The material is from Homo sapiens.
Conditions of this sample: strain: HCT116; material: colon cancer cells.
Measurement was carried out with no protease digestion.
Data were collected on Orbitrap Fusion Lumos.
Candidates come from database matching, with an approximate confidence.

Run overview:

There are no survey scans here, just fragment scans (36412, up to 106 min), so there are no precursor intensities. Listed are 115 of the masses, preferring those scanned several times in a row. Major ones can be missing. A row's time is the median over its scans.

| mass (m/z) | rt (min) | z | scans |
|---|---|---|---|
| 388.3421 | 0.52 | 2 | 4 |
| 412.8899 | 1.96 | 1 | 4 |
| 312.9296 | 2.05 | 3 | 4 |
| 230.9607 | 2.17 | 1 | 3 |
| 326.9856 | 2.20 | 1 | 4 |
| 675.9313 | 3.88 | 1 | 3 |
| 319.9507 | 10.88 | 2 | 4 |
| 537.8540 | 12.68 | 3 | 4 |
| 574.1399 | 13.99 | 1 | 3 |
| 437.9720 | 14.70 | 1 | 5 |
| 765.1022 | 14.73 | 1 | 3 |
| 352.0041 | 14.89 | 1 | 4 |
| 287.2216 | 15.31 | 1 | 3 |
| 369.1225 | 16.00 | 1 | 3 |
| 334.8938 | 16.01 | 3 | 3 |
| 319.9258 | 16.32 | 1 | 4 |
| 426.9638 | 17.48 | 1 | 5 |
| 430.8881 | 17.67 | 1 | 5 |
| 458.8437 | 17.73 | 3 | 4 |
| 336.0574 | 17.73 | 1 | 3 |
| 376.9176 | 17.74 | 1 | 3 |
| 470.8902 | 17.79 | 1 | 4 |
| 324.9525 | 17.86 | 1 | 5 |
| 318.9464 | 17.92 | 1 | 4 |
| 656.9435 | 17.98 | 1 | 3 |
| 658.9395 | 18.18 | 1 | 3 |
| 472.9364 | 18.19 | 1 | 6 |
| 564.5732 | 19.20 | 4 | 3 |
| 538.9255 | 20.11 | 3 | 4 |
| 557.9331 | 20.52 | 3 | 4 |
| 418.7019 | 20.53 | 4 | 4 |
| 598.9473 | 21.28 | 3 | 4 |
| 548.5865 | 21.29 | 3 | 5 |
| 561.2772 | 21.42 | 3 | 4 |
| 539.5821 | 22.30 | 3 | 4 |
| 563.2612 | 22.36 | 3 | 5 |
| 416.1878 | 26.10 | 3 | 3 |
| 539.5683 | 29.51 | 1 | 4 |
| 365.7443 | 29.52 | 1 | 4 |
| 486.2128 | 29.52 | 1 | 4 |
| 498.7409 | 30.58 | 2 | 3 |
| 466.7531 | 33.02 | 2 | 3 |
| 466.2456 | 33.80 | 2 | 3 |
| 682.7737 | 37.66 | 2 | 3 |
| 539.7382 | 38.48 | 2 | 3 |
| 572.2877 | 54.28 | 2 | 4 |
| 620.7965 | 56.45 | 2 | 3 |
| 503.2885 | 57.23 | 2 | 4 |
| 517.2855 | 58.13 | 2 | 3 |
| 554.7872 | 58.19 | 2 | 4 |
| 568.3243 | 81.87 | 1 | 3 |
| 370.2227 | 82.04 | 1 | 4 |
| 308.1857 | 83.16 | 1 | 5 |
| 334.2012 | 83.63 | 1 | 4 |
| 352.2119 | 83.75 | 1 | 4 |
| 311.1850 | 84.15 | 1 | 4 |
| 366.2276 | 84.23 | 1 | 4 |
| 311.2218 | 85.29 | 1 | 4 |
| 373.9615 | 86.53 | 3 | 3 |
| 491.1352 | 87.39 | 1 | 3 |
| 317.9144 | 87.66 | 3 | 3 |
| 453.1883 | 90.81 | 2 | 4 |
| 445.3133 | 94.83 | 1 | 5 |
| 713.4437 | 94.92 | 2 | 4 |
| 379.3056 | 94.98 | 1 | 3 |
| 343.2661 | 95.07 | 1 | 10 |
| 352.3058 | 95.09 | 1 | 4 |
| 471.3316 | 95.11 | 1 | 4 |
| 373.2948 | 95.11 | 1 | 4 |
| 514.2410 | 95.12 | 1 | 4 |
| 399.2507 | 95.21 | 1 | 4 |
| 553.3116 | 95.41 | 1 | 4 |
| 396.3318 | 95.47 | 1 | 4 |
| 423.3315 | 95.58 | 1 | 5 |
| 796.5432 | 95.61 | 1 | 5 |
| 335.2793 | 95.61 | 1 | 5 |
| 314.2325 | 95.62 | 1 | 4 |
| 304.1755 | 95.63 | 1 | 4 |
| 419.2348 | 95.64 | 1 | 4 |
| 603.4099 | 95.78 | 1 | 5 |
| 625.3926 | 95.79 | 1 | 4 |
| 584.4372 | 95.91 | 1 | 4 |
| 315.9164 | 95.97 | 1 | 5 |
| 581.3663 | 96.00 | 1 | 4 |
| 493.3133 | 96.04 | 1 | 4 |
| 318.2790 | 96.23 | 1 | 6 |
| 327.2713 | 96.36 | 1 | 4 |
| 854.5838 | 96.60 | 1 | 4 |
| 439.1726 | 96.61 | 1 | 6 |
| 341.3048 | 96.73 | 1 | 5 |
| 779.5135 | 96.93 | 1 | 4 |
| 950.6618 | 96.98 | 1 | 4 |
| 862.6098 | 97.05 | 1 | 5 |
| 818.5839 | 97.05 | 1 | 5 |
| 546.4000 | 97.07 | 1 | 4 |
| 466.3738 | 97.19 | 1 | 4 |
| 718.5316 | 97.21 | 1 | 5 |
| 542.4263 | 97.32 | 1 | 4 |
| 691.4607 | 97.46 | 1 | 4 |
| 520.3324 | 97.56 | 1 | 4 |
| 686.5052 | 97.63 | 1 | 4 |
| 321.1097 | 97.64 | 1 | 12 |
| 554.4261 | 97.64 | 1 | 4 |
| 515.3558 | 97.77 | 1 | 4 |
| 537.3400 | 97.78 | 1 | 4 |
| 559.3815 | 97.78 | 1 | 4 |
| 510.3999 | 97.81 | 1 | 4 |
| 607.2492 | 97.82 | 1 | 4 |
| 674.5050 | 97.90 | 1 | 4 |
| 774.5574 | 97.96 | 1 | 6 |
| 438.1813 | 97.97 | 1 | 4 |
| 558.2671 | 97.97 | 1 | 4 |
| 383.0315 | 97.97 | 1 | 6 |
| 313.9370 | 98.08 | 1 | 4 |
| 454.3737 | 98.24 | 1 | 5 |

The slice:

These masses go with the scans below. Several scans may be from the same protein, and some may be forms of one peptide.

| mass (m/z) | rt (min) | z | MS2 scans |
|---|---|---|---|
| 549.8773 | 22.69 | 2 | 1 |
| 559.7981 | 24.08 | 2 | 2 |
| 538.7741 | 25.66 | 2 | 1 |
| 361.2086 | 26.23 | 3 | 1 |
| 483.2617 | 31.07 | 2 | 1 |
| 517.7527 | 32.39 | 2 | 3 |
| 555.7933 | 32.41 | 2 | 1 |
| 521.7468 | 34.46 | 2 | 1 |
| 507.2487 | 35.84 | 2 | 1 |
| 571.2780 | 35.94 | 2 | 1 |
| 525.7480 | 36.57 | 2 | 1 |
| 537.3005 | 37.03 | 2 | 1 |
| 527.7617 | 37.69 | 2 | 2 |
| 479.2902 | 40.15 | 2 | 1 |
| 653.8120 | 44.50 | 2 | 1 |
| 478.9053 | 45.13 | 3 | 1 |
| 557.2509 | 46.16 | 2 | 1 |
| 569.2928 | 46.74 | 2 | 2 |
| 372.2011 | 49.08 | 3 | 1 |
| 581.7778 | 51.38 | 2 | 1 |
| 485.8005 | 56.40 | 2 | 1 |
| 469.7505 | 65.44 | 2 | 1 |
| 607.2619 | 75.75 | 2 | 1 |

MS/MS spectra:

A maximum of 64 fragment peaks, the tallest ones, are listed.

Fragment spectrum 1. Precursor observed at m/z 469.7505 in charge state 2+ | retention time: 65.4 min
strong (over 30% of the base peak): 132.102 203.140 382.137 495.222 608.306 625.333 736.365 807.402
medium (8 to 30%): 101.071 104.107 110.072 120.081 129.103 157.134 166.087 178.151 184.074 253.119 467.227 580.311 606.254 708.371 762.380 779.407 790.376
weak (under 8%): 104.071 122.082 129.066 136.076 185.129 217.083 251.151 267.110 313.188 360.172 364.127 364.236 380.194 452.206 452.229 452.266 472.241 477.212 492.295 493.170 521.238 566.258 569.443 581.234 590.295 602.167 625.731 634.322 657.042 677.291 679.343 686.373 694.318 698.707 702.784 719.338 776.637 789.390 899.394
Potential peptides:
1. DEHLLQAI (prob. 0.98)
Peak assignments:
132.102  y1
203.140  y2
382.137  b3
495.222  b4
608.306  b5
736.365  b6
807.402  b7
185.129  y2-H2O
313.188  y3-H2O
364.127  b3-H2O
477.212  b4-H2O
590.295  b5-H2O
719.338  b6-NH3
360.172  b6-NH3^2
789.390  b7-H2O
790.376  b7-NH3
217.083  a2
467.227  a4
580.311  a5
708.371  a6
779.407  a7
251.151  internal HL
267.110  internal EH
364.236  internal HLL
380.194  internal EHL
492.295  internal HLLQ
101.071  imm(Q)
110.072  imm(H)

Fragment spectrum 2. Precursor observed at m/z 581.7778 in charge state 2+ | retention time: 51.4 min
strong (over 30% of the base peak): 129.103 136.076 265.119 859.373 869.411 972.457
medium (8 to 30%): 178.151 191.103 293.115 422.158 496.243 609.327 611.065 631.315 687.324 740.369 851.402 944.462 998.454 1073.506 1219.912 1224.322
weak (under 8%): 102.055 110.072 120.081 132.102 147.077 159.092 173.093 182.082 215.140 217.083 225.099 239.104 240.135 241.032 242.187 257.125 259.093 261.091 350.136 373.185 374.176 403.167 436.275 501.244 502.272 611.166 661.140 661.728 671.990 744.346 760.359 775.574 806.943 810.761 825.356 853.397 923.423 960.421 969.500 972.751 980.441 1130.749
Potential peptides:
1. SERQWGDLTA (prob. 0.99)
Peak assignments:
191.103  y2
217.083  b2
373.185  b3
501.244  b4
687.324  b5
744.346  b6
859.373  b7
972.457  b8
1073.506  b9
173.093  y2-H2O
944.462  a8
102.055  imm(E)
159.092  imm(W)
Likely interfering peptide: YEEMLKEGY [z=2] - y1 182.082, y2 239.104, b2 293.115, b3 422.158, y4 496.243, y5 609.327, y6 740.369, y7 869.411, b7 923.423, b8 980.441, y8 998.454

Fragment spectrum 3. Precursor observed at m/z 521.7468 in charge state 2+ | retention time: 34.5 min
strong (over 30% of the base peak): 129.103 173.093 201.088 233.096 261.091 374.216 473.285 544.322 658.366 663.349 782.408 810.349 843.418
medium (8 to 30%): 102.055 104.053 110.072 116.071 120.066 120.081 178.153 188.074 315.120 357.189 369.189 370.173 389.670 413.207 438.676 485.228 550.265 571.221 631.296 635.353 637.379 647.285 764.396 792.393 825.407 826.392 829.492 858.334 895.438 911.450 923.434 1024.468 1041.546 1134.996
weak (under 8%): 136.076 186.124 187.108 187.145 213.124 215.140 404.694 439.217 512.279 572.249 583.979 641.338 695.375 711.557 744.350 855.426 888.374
Potential peptides:
1. MESNGKYIT (prob. 0.99)
Peak assignments:
120.066  y1
695.375  y6
782.408  y7
911.450  y8
261.091  b2
647.285  b6
810.349  b7
923.434  b8
102.055  y1-H2O
215.140  y2-H2O
764.396  y7-H2O
233.096  a2
895.438  a8
104.053  imm(M)
136.076  imm(Y)

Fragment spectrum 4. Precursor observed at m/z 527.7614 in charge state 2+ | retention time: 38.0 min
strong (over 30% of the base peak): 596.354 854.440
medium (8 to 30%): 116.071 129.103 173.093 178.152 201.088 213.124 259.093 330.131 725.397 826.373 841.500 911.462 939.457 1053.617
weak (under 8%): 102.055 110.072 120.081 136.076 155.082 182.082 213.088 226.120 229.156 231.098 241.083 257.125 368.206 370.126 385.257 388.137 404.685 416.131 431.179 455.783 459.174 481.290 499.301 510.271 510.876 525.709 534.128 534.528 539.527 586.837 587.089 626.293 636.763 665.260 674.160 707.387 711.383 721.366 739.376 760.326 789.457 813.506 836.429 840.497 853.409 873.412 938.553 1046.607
Potential peptides:
1. AEEEPNRIP (prob. 0.99)
Peak assignments:
116.071  y1
229.156  y2
385.257  y3
499.301  y4
596.354  y5
725.397  y6
854.440  y7
201.088  b2
330.131  b3
459.174  b4
826.373  b7
939.457  b8
481.290  y4-H2O
707.387  y6-H2O
836.429  y7-H2O
404.685  b7-H2O^2
173.093  a2
431.179  a4
911.462  a8
231.098  internal EE-CO
241.083  internal EE-H2O
259.093  internal EE
368.206  internal PNR
370.126  internal EEE-H2O
388.137  internal EEE
102.055  imm(E)

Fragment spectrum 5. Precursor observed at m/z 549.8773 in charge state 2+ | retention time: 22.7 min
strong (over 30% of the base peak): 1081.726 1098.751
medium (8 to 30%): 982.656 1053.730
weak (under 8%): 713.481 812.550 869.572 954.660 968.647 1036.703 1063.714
Potential peptides:
1. AKRTKKVGIV-[Amidated] (prob. 0.90)
Peak assignments:
713.481  b6
812.550  b7
869.572  b8
982.656  b9
954.660  a9
1098.751  prec

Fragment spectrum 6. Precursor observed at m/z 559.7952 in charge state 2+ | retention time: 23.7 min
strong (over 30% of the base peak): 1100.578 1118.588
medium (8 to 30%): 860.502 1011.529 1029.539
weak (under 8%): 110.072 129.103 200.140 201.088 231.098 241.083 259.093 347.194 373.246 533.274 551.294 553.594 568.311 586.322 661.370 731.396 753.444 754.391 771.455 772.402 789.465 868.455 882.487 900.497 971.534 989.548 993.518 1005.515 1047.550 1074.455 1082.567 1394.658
Potential peptides:
1. EEAKKWKEA (prob. 0.99)
Peak assignments:
347.194  y3
533.274  y4
661.370  y5
789.465  y6
860.502  y7
989.548  y8
259.093  b2
586.322  b5
772.402  b6
900.497  b7
1029.539  b8
201.088  y2-H2O
771.455  y6-H2O
971.534  y8-H2O
241.083  b2-H2O
568.311  b5-H2O
754.391  b6-H2O
882.487  b7-H2O
1011.529  b8-H2O
231.098  a2
1118.588  prec

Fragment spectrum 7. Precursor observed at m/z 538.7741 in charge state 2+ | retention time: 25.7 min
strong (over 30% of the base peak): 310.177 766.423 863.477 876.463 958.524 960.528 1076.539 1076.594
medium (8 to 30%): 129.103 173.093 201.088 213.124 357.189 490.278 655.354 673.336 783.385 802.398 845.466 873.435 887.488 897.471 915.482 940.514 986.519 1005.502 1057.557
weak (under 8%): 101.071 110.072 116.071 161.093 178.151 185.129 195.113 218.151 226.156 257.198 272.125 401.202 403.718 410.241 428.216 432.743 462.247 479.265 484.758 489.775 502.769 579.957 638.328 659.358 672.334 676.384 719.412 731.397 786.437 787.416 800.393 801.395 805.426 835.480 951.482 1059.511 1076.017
Potential peptides:
1. AEAEQMAKKA (prob. 0.90)
Peak assignments:
218.151  y2
676.384  y6
805.426  y7
876.463  y8
1005.502  y9
201.088  b2
272.125  b3
659.358  y6-NH3
787.416  y7-H2O
173.093  a2
1076.539  prec
101.071  imm(Q)

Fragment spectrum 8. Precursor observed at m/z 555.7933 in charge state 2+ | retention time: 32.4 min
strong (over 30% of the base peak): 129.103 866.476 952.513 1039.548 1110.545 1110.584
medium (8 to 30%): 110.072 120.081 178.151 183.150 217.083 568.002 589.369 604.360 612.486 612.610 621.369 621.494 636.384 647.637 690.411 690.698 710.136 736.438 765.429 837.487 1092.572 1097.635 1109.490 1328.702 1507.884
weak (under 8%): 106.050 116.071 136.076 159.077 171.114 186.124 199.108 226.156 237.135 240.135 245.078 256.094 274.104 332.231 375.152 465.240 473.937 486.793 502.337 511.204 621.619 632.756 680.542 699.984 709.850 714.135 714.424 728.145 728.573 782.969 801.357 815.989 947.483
Potential peptides:
1. ASDTFSGIGKK (prob. 0.99)
Peak assignments:
332.231  y3
502.337  y5
589.369  y6
736.438  y7
837.487  y8
952.513  y9
1039.548  y10
159.077  b2
274.104  b3
375.152  b4
129.103  y1-H2O
256.094  b3-H2O
1110.584  prec
120.081  imm(F)

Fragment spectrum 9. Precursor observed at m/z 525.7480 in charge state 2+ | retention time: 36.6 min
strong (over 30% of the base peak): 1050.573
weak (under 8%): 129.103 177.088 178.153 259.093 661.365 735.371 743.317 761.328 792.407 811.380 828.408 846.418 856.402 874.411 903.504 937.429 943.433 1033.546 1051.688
Potential peptides:
1. EEMTRNISA (prob. 0.99)
Peak assignments:
177.088  y2
661.365  y6
792.407  y7
259.093  b2
761.328  b6
874.411  b7
743.317  b6-H2O
856.402  b7-H2O
943.433  b8-H2O
846.418  a7

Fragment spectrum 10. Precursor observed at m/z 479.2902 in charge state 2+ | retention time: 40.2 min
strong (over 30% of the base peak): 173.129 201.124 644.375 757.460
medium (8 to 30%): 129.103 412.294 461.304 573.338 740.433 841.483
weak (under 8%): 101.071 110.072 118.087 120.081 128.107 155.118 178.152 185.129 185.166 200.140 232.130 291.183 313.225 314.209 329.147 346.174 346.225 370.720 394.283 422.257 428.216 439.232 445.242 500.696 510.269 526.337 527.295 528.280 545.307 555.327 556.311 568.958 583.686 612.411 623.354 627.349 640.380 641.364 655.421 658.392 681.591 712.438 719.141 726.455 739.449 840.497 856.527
Potential peptides:
1. TVIAKVNNV (prob. 0.99)
Peak assignments:
118.087  y1
232.130  y2
346.174  y3
445.242  y4
573.338  y5
644.375  y6
757.460  y7
856.527  y8
201.124  b2
314.209  b3
612.411  b6
726.455  b7
840.497  b8
329.147  y3-NH3
428.216  y4-NH3
556.311  y5-NH3
627.349  y6-NH3
740.433  y7-NH3
370.720  y7-NH3^2
173.129  a2
185.129  internal IA
200.140  internal AK
313.225  internal IAK
412.294  internal VIAK

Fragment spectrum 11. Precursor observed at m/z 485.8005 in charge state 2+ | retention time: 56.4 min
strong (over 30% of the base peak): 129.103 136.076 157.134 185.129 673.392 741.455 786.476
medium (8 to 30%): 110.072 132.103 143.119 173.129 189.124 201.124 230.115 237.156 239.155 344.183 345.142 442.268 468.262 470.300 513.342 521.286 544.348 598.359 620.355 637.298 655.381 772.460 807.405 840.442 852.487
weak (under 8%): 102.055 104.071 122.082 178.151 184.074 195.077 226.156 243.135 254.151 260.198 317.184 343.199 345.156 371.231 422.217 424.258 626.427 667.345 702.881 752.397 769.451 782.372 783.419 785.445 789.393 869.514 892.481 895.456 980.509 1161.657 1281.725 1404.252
Potential peptides:
1. AILEKVQGL (prob. 0.99)
Peak assignments:
132.103  y1
189.124  y2
317.184  y3
544.348  y5
673.392  y6
786.476  y7
185.129  b2
655.381  y6-H2O
769.451  y7-NH3
157.134  a2
371.231  internal LEK
470.300  internal LEKV
102.055  imm(E)

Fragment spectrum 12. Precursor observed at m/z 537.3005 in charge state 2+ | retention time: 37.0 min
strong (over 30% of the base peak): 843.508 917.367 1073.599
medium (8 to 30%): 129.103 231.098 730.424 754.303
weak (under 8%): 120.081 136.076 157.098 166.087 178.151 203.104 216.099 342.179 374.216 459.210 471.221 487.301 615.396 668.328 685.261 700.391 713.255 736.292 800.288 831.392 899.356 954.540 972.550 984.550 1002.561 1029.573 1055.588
Potential peptides:
1. TELDKIRQA (prob. 0.99)
Peak assignments:
374.216  y3
487.301  y4
615.396  y5
730.424  y6
843.508  y7
972.550  y8
231.098  b2
459.210  b4
700.391  b6
984.550  b8
954.540  y8-H2O
203.104  a2
1073.599  prec

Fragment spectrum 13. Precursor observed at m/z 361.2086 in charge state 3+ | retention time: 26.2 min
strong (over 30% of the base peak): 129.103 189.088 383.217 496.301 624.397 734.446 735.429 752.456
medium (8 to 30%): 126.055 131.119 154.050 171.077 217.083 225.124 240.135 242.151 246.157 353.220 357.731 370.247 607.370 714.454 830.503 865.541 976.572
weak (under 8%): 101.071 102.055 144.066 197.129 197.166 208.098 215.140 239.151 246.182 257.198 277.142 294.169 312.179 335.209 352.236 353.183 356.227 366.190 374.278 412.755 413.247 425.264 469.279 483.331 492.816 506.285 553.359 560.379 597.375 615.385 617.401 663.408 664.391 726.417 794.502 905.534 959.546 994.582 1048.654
Potential peptides:
1. SELQKIHRA (prob. 0.99)
Peak assignments:
246.157  y2
383.217  y3
496.301  y4
624.397  y5
752.456  y6
865.541  y7
994.582  y8
217.083  b2
366.190  y3-NH3
607.370  y5-NH3
735.429  y6-NH3
976.572  y8-H2O
189.088  a2
242.151  internal LQ
294.169  internal HR
483.331  internal LQKI
101.071  imm(Q)
102.055  imm(E)
Likely interfering peptide: KLQPGSVKKV [z=3] - y2 246.182, b3 370.247, y3 374.278, y5 560.379, y6 617.401, y7 714.454

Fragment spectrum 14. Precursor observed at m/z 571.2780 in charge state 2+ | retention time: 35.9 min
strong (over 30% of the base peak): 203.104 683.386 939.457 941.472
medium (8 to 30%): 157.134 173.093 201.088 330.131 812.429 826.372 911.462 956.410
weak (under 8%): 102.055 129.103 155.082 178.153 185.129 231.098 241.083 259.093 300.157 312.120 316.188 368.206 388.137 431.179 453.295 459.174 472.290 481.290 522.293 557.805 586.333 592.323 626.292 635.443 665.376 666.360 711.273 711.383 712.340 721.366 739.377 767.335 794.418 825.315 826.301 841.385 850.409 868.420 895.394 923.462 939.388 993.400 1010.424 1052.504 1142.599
Compared with scan 4, this peptide measures about 87.03 Da heavier. Recurring here: that scan's b2, b3, b4, b7 and b8. Moved by the same mass: scan 4's y1 to 203.104 (y2 here), y2 to 316.188 (y3 here), y3 to 472.290 (y4 here), y4 to 586.333 (y5 here), y5 to 683.386 (y6 here).
Potential peptides:
1. AEEEPNRIPS (prob. 0.99)
Peak assignments:
203.104  y2
316.188  y3
472.290  y4
586.333  y5
683.386  y6
812.429  y7
941.472  y8
201.088  b2
330.131  b3
459.174  b4
826.372  b7
939.457  b8
665.376  y6-H2O
666.360  y6-NH3
794.418  y7-H2O
923.462  y8-H2O
1052.504  y9-H2O
312.120  b3-H2O
173.093  a2
431.179  a4
911.462  a8
231.098  internal EE-CO
241.083  internal EE-H2O
259.093  internal EE
368.206  internal PNR
388.137  internal EEE
481.290  internal PNRI
102.055  imm(E)
Likely interfering peptide: ALDESHNQNL [z=2] - b2 185.129, b3 300.157, y6 712.340, b7 767.335, y7 841.385, b8 895.394, y8 956.410

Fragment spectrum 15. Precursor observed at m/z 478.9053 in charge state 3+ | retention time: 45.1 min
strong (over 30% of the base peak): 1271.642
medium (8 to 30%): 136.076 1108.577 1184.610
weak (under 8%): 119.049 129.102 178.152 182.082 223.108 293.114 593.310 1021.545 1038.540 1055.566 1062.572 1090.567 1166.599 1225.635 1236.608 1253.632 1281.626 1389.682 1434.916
Potential peptides:
1. YSEFVRRSVEY (prob. 0.90)
Peak assignments:
182.082  y1
1055.566  y8
1184.610  y9
1271.642  y10
1253.632  b10
293.114  y2-H2O
1038.540  y8-NH3
1166.599  y9-H2O
1236.608  b10-NH3
223.108  a2
1225.635  a10
136.076  imm(Y)

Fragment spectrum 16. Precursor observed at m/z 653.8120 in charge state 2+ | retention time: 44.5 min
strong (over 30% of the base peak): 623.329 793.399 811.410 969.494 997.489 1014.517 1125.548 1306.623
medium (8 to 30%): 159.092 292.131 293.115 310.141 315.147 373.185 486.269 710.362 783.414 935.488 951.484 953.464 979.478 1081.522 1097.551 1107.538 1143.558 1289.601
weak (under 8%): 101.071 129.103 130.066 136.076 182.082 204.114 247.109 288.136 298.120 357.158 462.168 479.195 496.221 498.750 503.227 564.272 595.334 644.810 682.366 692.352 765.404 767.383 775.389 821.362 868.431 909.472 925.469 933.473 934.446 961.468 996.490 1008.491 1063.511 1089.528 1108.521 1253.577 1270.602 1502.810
Potential peptides:
1. RTDLHSTWQY (prob. 0.99)
Peak assignments:
182.082  y1
310.141  y2
496.221  y3
821.362  y6
934.446  y7
373.185  b3
486.269  b4
623.329  b5
710.362  b6
811.410  b7
997.489  b8
1125.548  b9
292.131  y2-H2O
293.115  y2-NH3
479.195  y3-NH3
692.352  b6-H2O
793.399  b7-H2O
979.478  b8-H2O
1107.538  b9-H2O
1108.521  b9-NH3
595.334  a5
682.366  a6
783.414  a7
969.494  a8
1097.551  a9
644.810  prec-H2O^2
1306.623  prec
288.136  internal TW
315.147  internal WQ
503.227  internal STWQ
101.071  imm(Q)
136.076  imm(Y)
159.092  imm(W)

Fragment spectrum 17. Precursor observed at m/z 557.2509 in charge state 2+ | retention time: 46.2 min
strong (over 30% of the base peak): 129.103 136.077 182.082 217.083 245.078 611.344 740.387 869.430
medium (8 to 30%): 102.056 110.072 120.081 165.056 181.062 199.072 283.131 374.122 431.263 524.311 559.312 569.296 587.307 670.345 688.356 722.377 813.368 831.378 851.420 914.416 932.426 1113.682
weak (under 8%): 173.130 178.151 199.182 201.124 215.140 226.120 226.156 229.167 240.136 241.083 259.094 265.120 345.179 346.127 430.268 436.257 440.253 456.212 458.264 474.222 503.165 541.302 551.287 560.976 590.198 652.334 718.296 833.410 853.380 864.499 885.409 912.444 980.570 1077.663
Potential peptides:
1. DEEESKLTY (prob. 0.99)
Peak assignments:
182.082  y1
283.131  y2
524.311  y4
611.344  y5
740.387  y6
869.430  y7
245.078  b2
374.122  b3
503.165  b4
590.198  b5
718.296  b6
831.378  b7
932.426  b8
265.120  y2-H2O
722.377  y6-H2O
851.420  y7-H2O
813.368  b7-H2O
914.416  b8-H2O
217.083  a2
346.127  a3
215.140  internal LT
241.083  internal EE-H2O
259.094  internal EE
345.179  internal ESK
430.268  internal SKLT
458.264  internal ESKL
474.222  internal EESK
102.056  imm(E)
136.077  imm(Y)

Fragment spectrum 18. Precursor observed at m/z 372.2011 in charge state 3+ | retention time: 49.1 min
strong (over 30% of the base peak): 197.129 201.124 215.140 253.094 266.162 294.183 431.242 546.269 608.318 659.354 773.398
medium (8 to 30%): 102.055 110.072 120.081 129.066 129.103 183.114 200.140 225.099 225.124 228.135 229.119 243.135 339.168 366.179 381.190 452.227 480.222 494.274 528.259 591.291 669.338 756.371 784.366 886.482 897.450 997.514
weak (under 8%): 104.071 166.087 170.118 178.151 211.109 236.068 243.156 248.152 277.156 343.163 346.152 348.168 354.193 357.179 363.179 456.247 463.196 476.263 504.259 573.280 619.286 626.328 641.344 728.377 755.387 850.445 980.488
Potential peptides:
1. VEINIDHKF (prob. 0.99)
Peak assignments:
166.087  y1
294.183  y2
431.242  y3
546.269  y4
659.354  y5
773.398  y6
886.482  y7
229.119  b2
456.247  b4
277.156  y2-NH3
528.259  y4-H2O
641.344  y5-H2O
755.387  y6-H2O
756.371  y6-NH3
997.514  y8-H2O
211.109  b2-H2O
201.124  a2
200.140  internal IN-CO
215.140  internal EI-CO
225.099  internal DH-CO
225.124  internal EI-H2O
228.135  internal IN
243.135  internal EI
253.094  internal DH
266.162  internal HK
339.168  internal EIN-H2O
343.163  internal NID
357.179  internal EIN
366.179  internal IDH
381.190  internal DHK
480.222  internal NIDH
494.274  internal IDHK
102.055  imm(E)
110.072  imm(H)
120.081  imm(F)

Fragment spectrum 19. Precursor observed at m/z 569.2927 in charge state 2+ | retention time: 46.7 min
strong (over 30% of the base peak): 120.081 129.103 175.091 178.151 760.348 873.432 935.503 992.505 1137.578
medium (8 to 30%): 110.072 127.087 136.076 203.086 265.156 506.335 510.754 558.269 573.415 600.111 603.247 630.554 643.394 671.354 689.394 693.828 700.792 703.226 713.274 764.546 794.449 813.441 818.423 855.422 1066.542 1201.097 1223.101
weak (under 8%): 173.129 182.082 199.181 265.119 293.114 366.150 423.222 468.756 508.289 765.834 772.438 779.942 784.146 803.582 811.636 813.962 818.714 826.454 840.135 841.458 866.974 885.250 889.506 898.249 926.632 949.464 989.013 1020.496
Potential peptides:
1. AMYEHKIFV (prob. 0.99)
Peak assignments:
265.156  y2
506.335  y4
643.394  y5
772.438  y6
935.503  y7
1066.542  y8
203.086  b2
366.150  b3
760.348  b6
873.432  b7
1020.496  b8
510.754  b8^2
855.422  b7-H2O
175.091  a2
992.505  a8
1137.578  prec
508.289  internal EHKI
558.269  internal YEHK
110.072  imm(H)
120.081  imm(F)
136.076  imm(Y)

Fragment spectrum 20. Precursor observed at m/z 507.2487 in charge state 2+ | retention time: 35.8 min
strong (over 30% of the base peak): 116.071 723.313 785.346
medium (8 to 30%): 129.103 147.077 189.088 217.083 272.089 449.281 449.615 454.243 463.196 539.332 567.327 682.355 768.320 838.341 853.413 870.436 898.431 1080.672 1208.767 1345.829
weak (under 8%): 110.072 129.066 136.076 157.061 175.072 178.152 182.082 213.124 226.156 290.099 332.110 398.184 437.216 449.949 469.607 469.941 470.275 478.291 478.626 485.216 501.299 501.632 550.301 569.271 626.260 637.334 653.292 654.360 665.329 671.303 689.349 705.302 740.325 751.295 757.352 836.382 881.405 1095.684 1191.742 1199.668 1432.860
Potential peptides:
1. SEDPKNNIP (prob. 0.98)
Peak assignments:
116.071  y1
217.083  b2
332.110  b3
671.303  b6
785.346  b7
898.431  b8
653.292  b6-H2O
768.320  b7-NH3
881.405  b8-NH3
189.088  a2
757.352  a7
870.436  a8
454.243  internal PKNN
470.275  internal KNNI
567.327  internal PKNNI
Likely interfering peptide: SSDPYHSGY [z=2] - b2 175.072, y1 182.082, b3 290.099, y4 463.196, y5 626.260, y6 723.313, y7 838.341

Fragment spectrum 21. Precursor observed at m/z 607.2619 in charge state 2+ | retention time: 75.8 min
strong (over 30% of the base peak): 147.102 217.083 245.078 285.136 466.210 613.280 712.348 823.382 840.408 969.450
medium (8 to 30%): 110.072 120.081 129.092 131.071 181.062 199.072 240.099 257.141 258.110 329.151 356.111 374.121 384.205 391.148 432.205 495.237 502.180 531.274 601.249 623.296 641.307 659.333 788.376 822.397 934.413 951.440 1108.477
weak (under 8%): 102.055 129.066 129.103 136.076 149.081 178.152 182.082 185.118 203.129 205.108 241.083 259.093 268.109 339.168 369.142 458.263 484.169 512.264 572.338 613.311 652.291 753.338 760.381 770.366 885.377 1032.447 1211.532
Potential peptides:
1. DEEQVFHFY (prob. 0.99)
Peak assignments:
182.082  y1
329.151  y2
466.210  y3
613.280  y4
712.348  y5
840.408  y6
969.450  y7
245.078  b2
374.121  b3
502.180  b4
601.249  b5
885.377  b7
1032.447  b8
823.382  y6-NH3
951.440  y7-H2O
356.111  b3-H2O
484.169  b4-H2O
217.083  a2
240.099  internal EQ-H2O
241.083  internal EE-H2O
257.141  internal FH-CO
258.110  internal EQ
259.093  internal EE
285.136  internal FH
384.205  internal VFH
432.205  internal FHF
512.264  internal QVFH
531.274  internal VFHF
102.055  imm(E)
110.072  imm(H)
120.081  imm(F)
136.076  imm(Y)

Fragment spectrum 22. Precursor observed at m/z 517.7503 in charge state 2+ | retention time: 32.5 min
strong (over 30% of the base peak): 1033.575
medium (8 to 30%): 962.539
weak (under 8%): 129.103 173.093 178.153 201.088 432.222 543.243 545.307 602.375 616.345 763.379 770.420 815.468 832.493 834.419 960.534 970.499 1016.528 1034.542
Potential peptides:
1. AEAM[Oxidation]ALGREA (prob. 0.90)
Peak assignments:
432.222  y4
545.307  y5
616.345  y6
763.379  y7
834.419  y8
201.088  b2
770.420  y8-CH4SO
173.093  a2

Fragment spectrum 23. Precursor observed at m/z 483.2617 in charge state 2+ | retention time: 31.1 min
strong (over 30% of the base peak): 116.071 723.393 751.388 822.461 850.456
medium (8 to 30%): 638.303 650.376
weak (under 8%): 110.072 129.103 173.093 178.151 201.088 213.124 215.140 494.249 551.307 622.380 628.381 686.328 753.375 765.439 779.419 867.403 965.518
Potential peptides:
1. AEHRSGLVP (prob. 0.99)
Peak assignments:
116.071  y1
215.140  y2
628.381  y6
765.439  y7
201.088  b2
494.249  b4
638.303  b6
751.388  b7
850.456  b8
173.093  a2
723.393  a7
822.461  a8
965.518  prec
110.072  imm(H)

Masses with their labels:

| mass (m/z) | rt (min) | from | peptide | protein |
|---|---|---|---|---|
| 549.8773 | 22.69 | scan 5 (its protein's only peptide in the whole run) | AKRTKKVGIV-[Amidated] | RPL37A (rests on one peptide) |
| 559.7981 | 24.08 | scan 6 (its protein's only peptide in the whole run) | EEAKKWKEA | TBC1D31 (rests on one peptide) |
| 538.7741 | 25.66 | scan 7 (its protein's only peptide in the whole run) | AEAEQMAKKA | FLOT1 (rests on one peptide) |
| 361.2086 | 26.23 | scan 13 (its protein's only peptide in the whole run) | SELQKIHRA | ANKRD20A8P (or a close relative) (rests on one peptide) |
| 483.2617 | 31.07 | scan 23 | AEHRSGLVP | HDLBP |
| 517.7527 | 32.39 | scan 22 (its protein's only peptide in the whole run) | AEAM[Oxidation]ALGREA | POLD1 (rests on one peptide) |
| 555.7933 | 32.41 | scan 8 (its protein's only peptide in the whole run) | ASDTFSGIGKK | ADIRF (rests on one peptide) |
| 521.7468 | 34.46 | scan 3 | MESNGKYIT | GPI |
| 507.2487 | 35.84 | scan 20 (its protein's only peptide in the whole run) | SEDPKNNIP | HCFC1 (rests on one peptide) |
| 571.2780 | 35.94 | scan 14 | AEEEPNRIPS | MDC1 |
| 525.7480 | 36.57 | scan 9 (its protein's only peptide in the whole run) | EEMTRNISA | MPP1 (rests on one peptide) |
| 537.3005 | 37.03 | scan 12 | TELDKIRQA | DYNC1H1 |
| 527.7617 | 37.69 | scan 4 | AEEEPNRIP | MDC1 |
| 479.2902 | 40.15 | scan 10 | TVIAKVNNV | TARS1 |
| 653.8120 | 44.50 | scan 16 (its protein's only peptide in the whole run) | RTDLHSTWQY | KCNQ2 (rests on one peptide) |
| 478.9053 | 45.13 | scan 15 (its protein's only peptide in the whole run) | YSEFVRRSVEY | ALDH1A3 (rests on one peptide) |
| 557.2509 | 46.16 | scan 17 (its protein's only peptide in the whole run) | DEEESKLTY | CFAP36 (rests on one peptide) |
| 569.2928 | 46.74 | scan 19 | AMYEHKIFV | GPI |
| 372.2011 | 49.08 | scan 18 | VEINIDHKF | HDLBP |
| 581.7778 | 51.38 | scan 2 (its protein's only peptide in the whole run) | SERQWGDLTA | ZNF436 (rests on one peptide) |
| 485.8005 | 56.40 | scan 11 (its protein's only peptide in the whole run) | AILEKVQGL | BAG3 (rests on one peptide) |
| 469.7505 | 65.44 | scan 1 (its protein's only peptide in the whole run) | DEHLLQAI | MTMR6 (rests on one peptide) |
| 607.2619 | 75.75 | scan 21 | DEEQVFHFY | POLA1 |

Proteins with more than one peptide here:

- Scans 3 and 19: 2 peptides of Glucose-6-phosphate isomerase (GPI, P06744). These scans cover residues 357-365 and 492-500 of its 558 residues.
- Scans 4 and 14: 2 peptides of Mediator of DNA damage checkpoint protein 1 (MDC1, Q14676). These scans cover residues 1869-1878 of its 2089 residues.
- Scans 18 and 23: 2 peptides of Vigilin (HDLBP, Q00341). These scans cover residues 13-21 and 438-446 of its 1268 residues.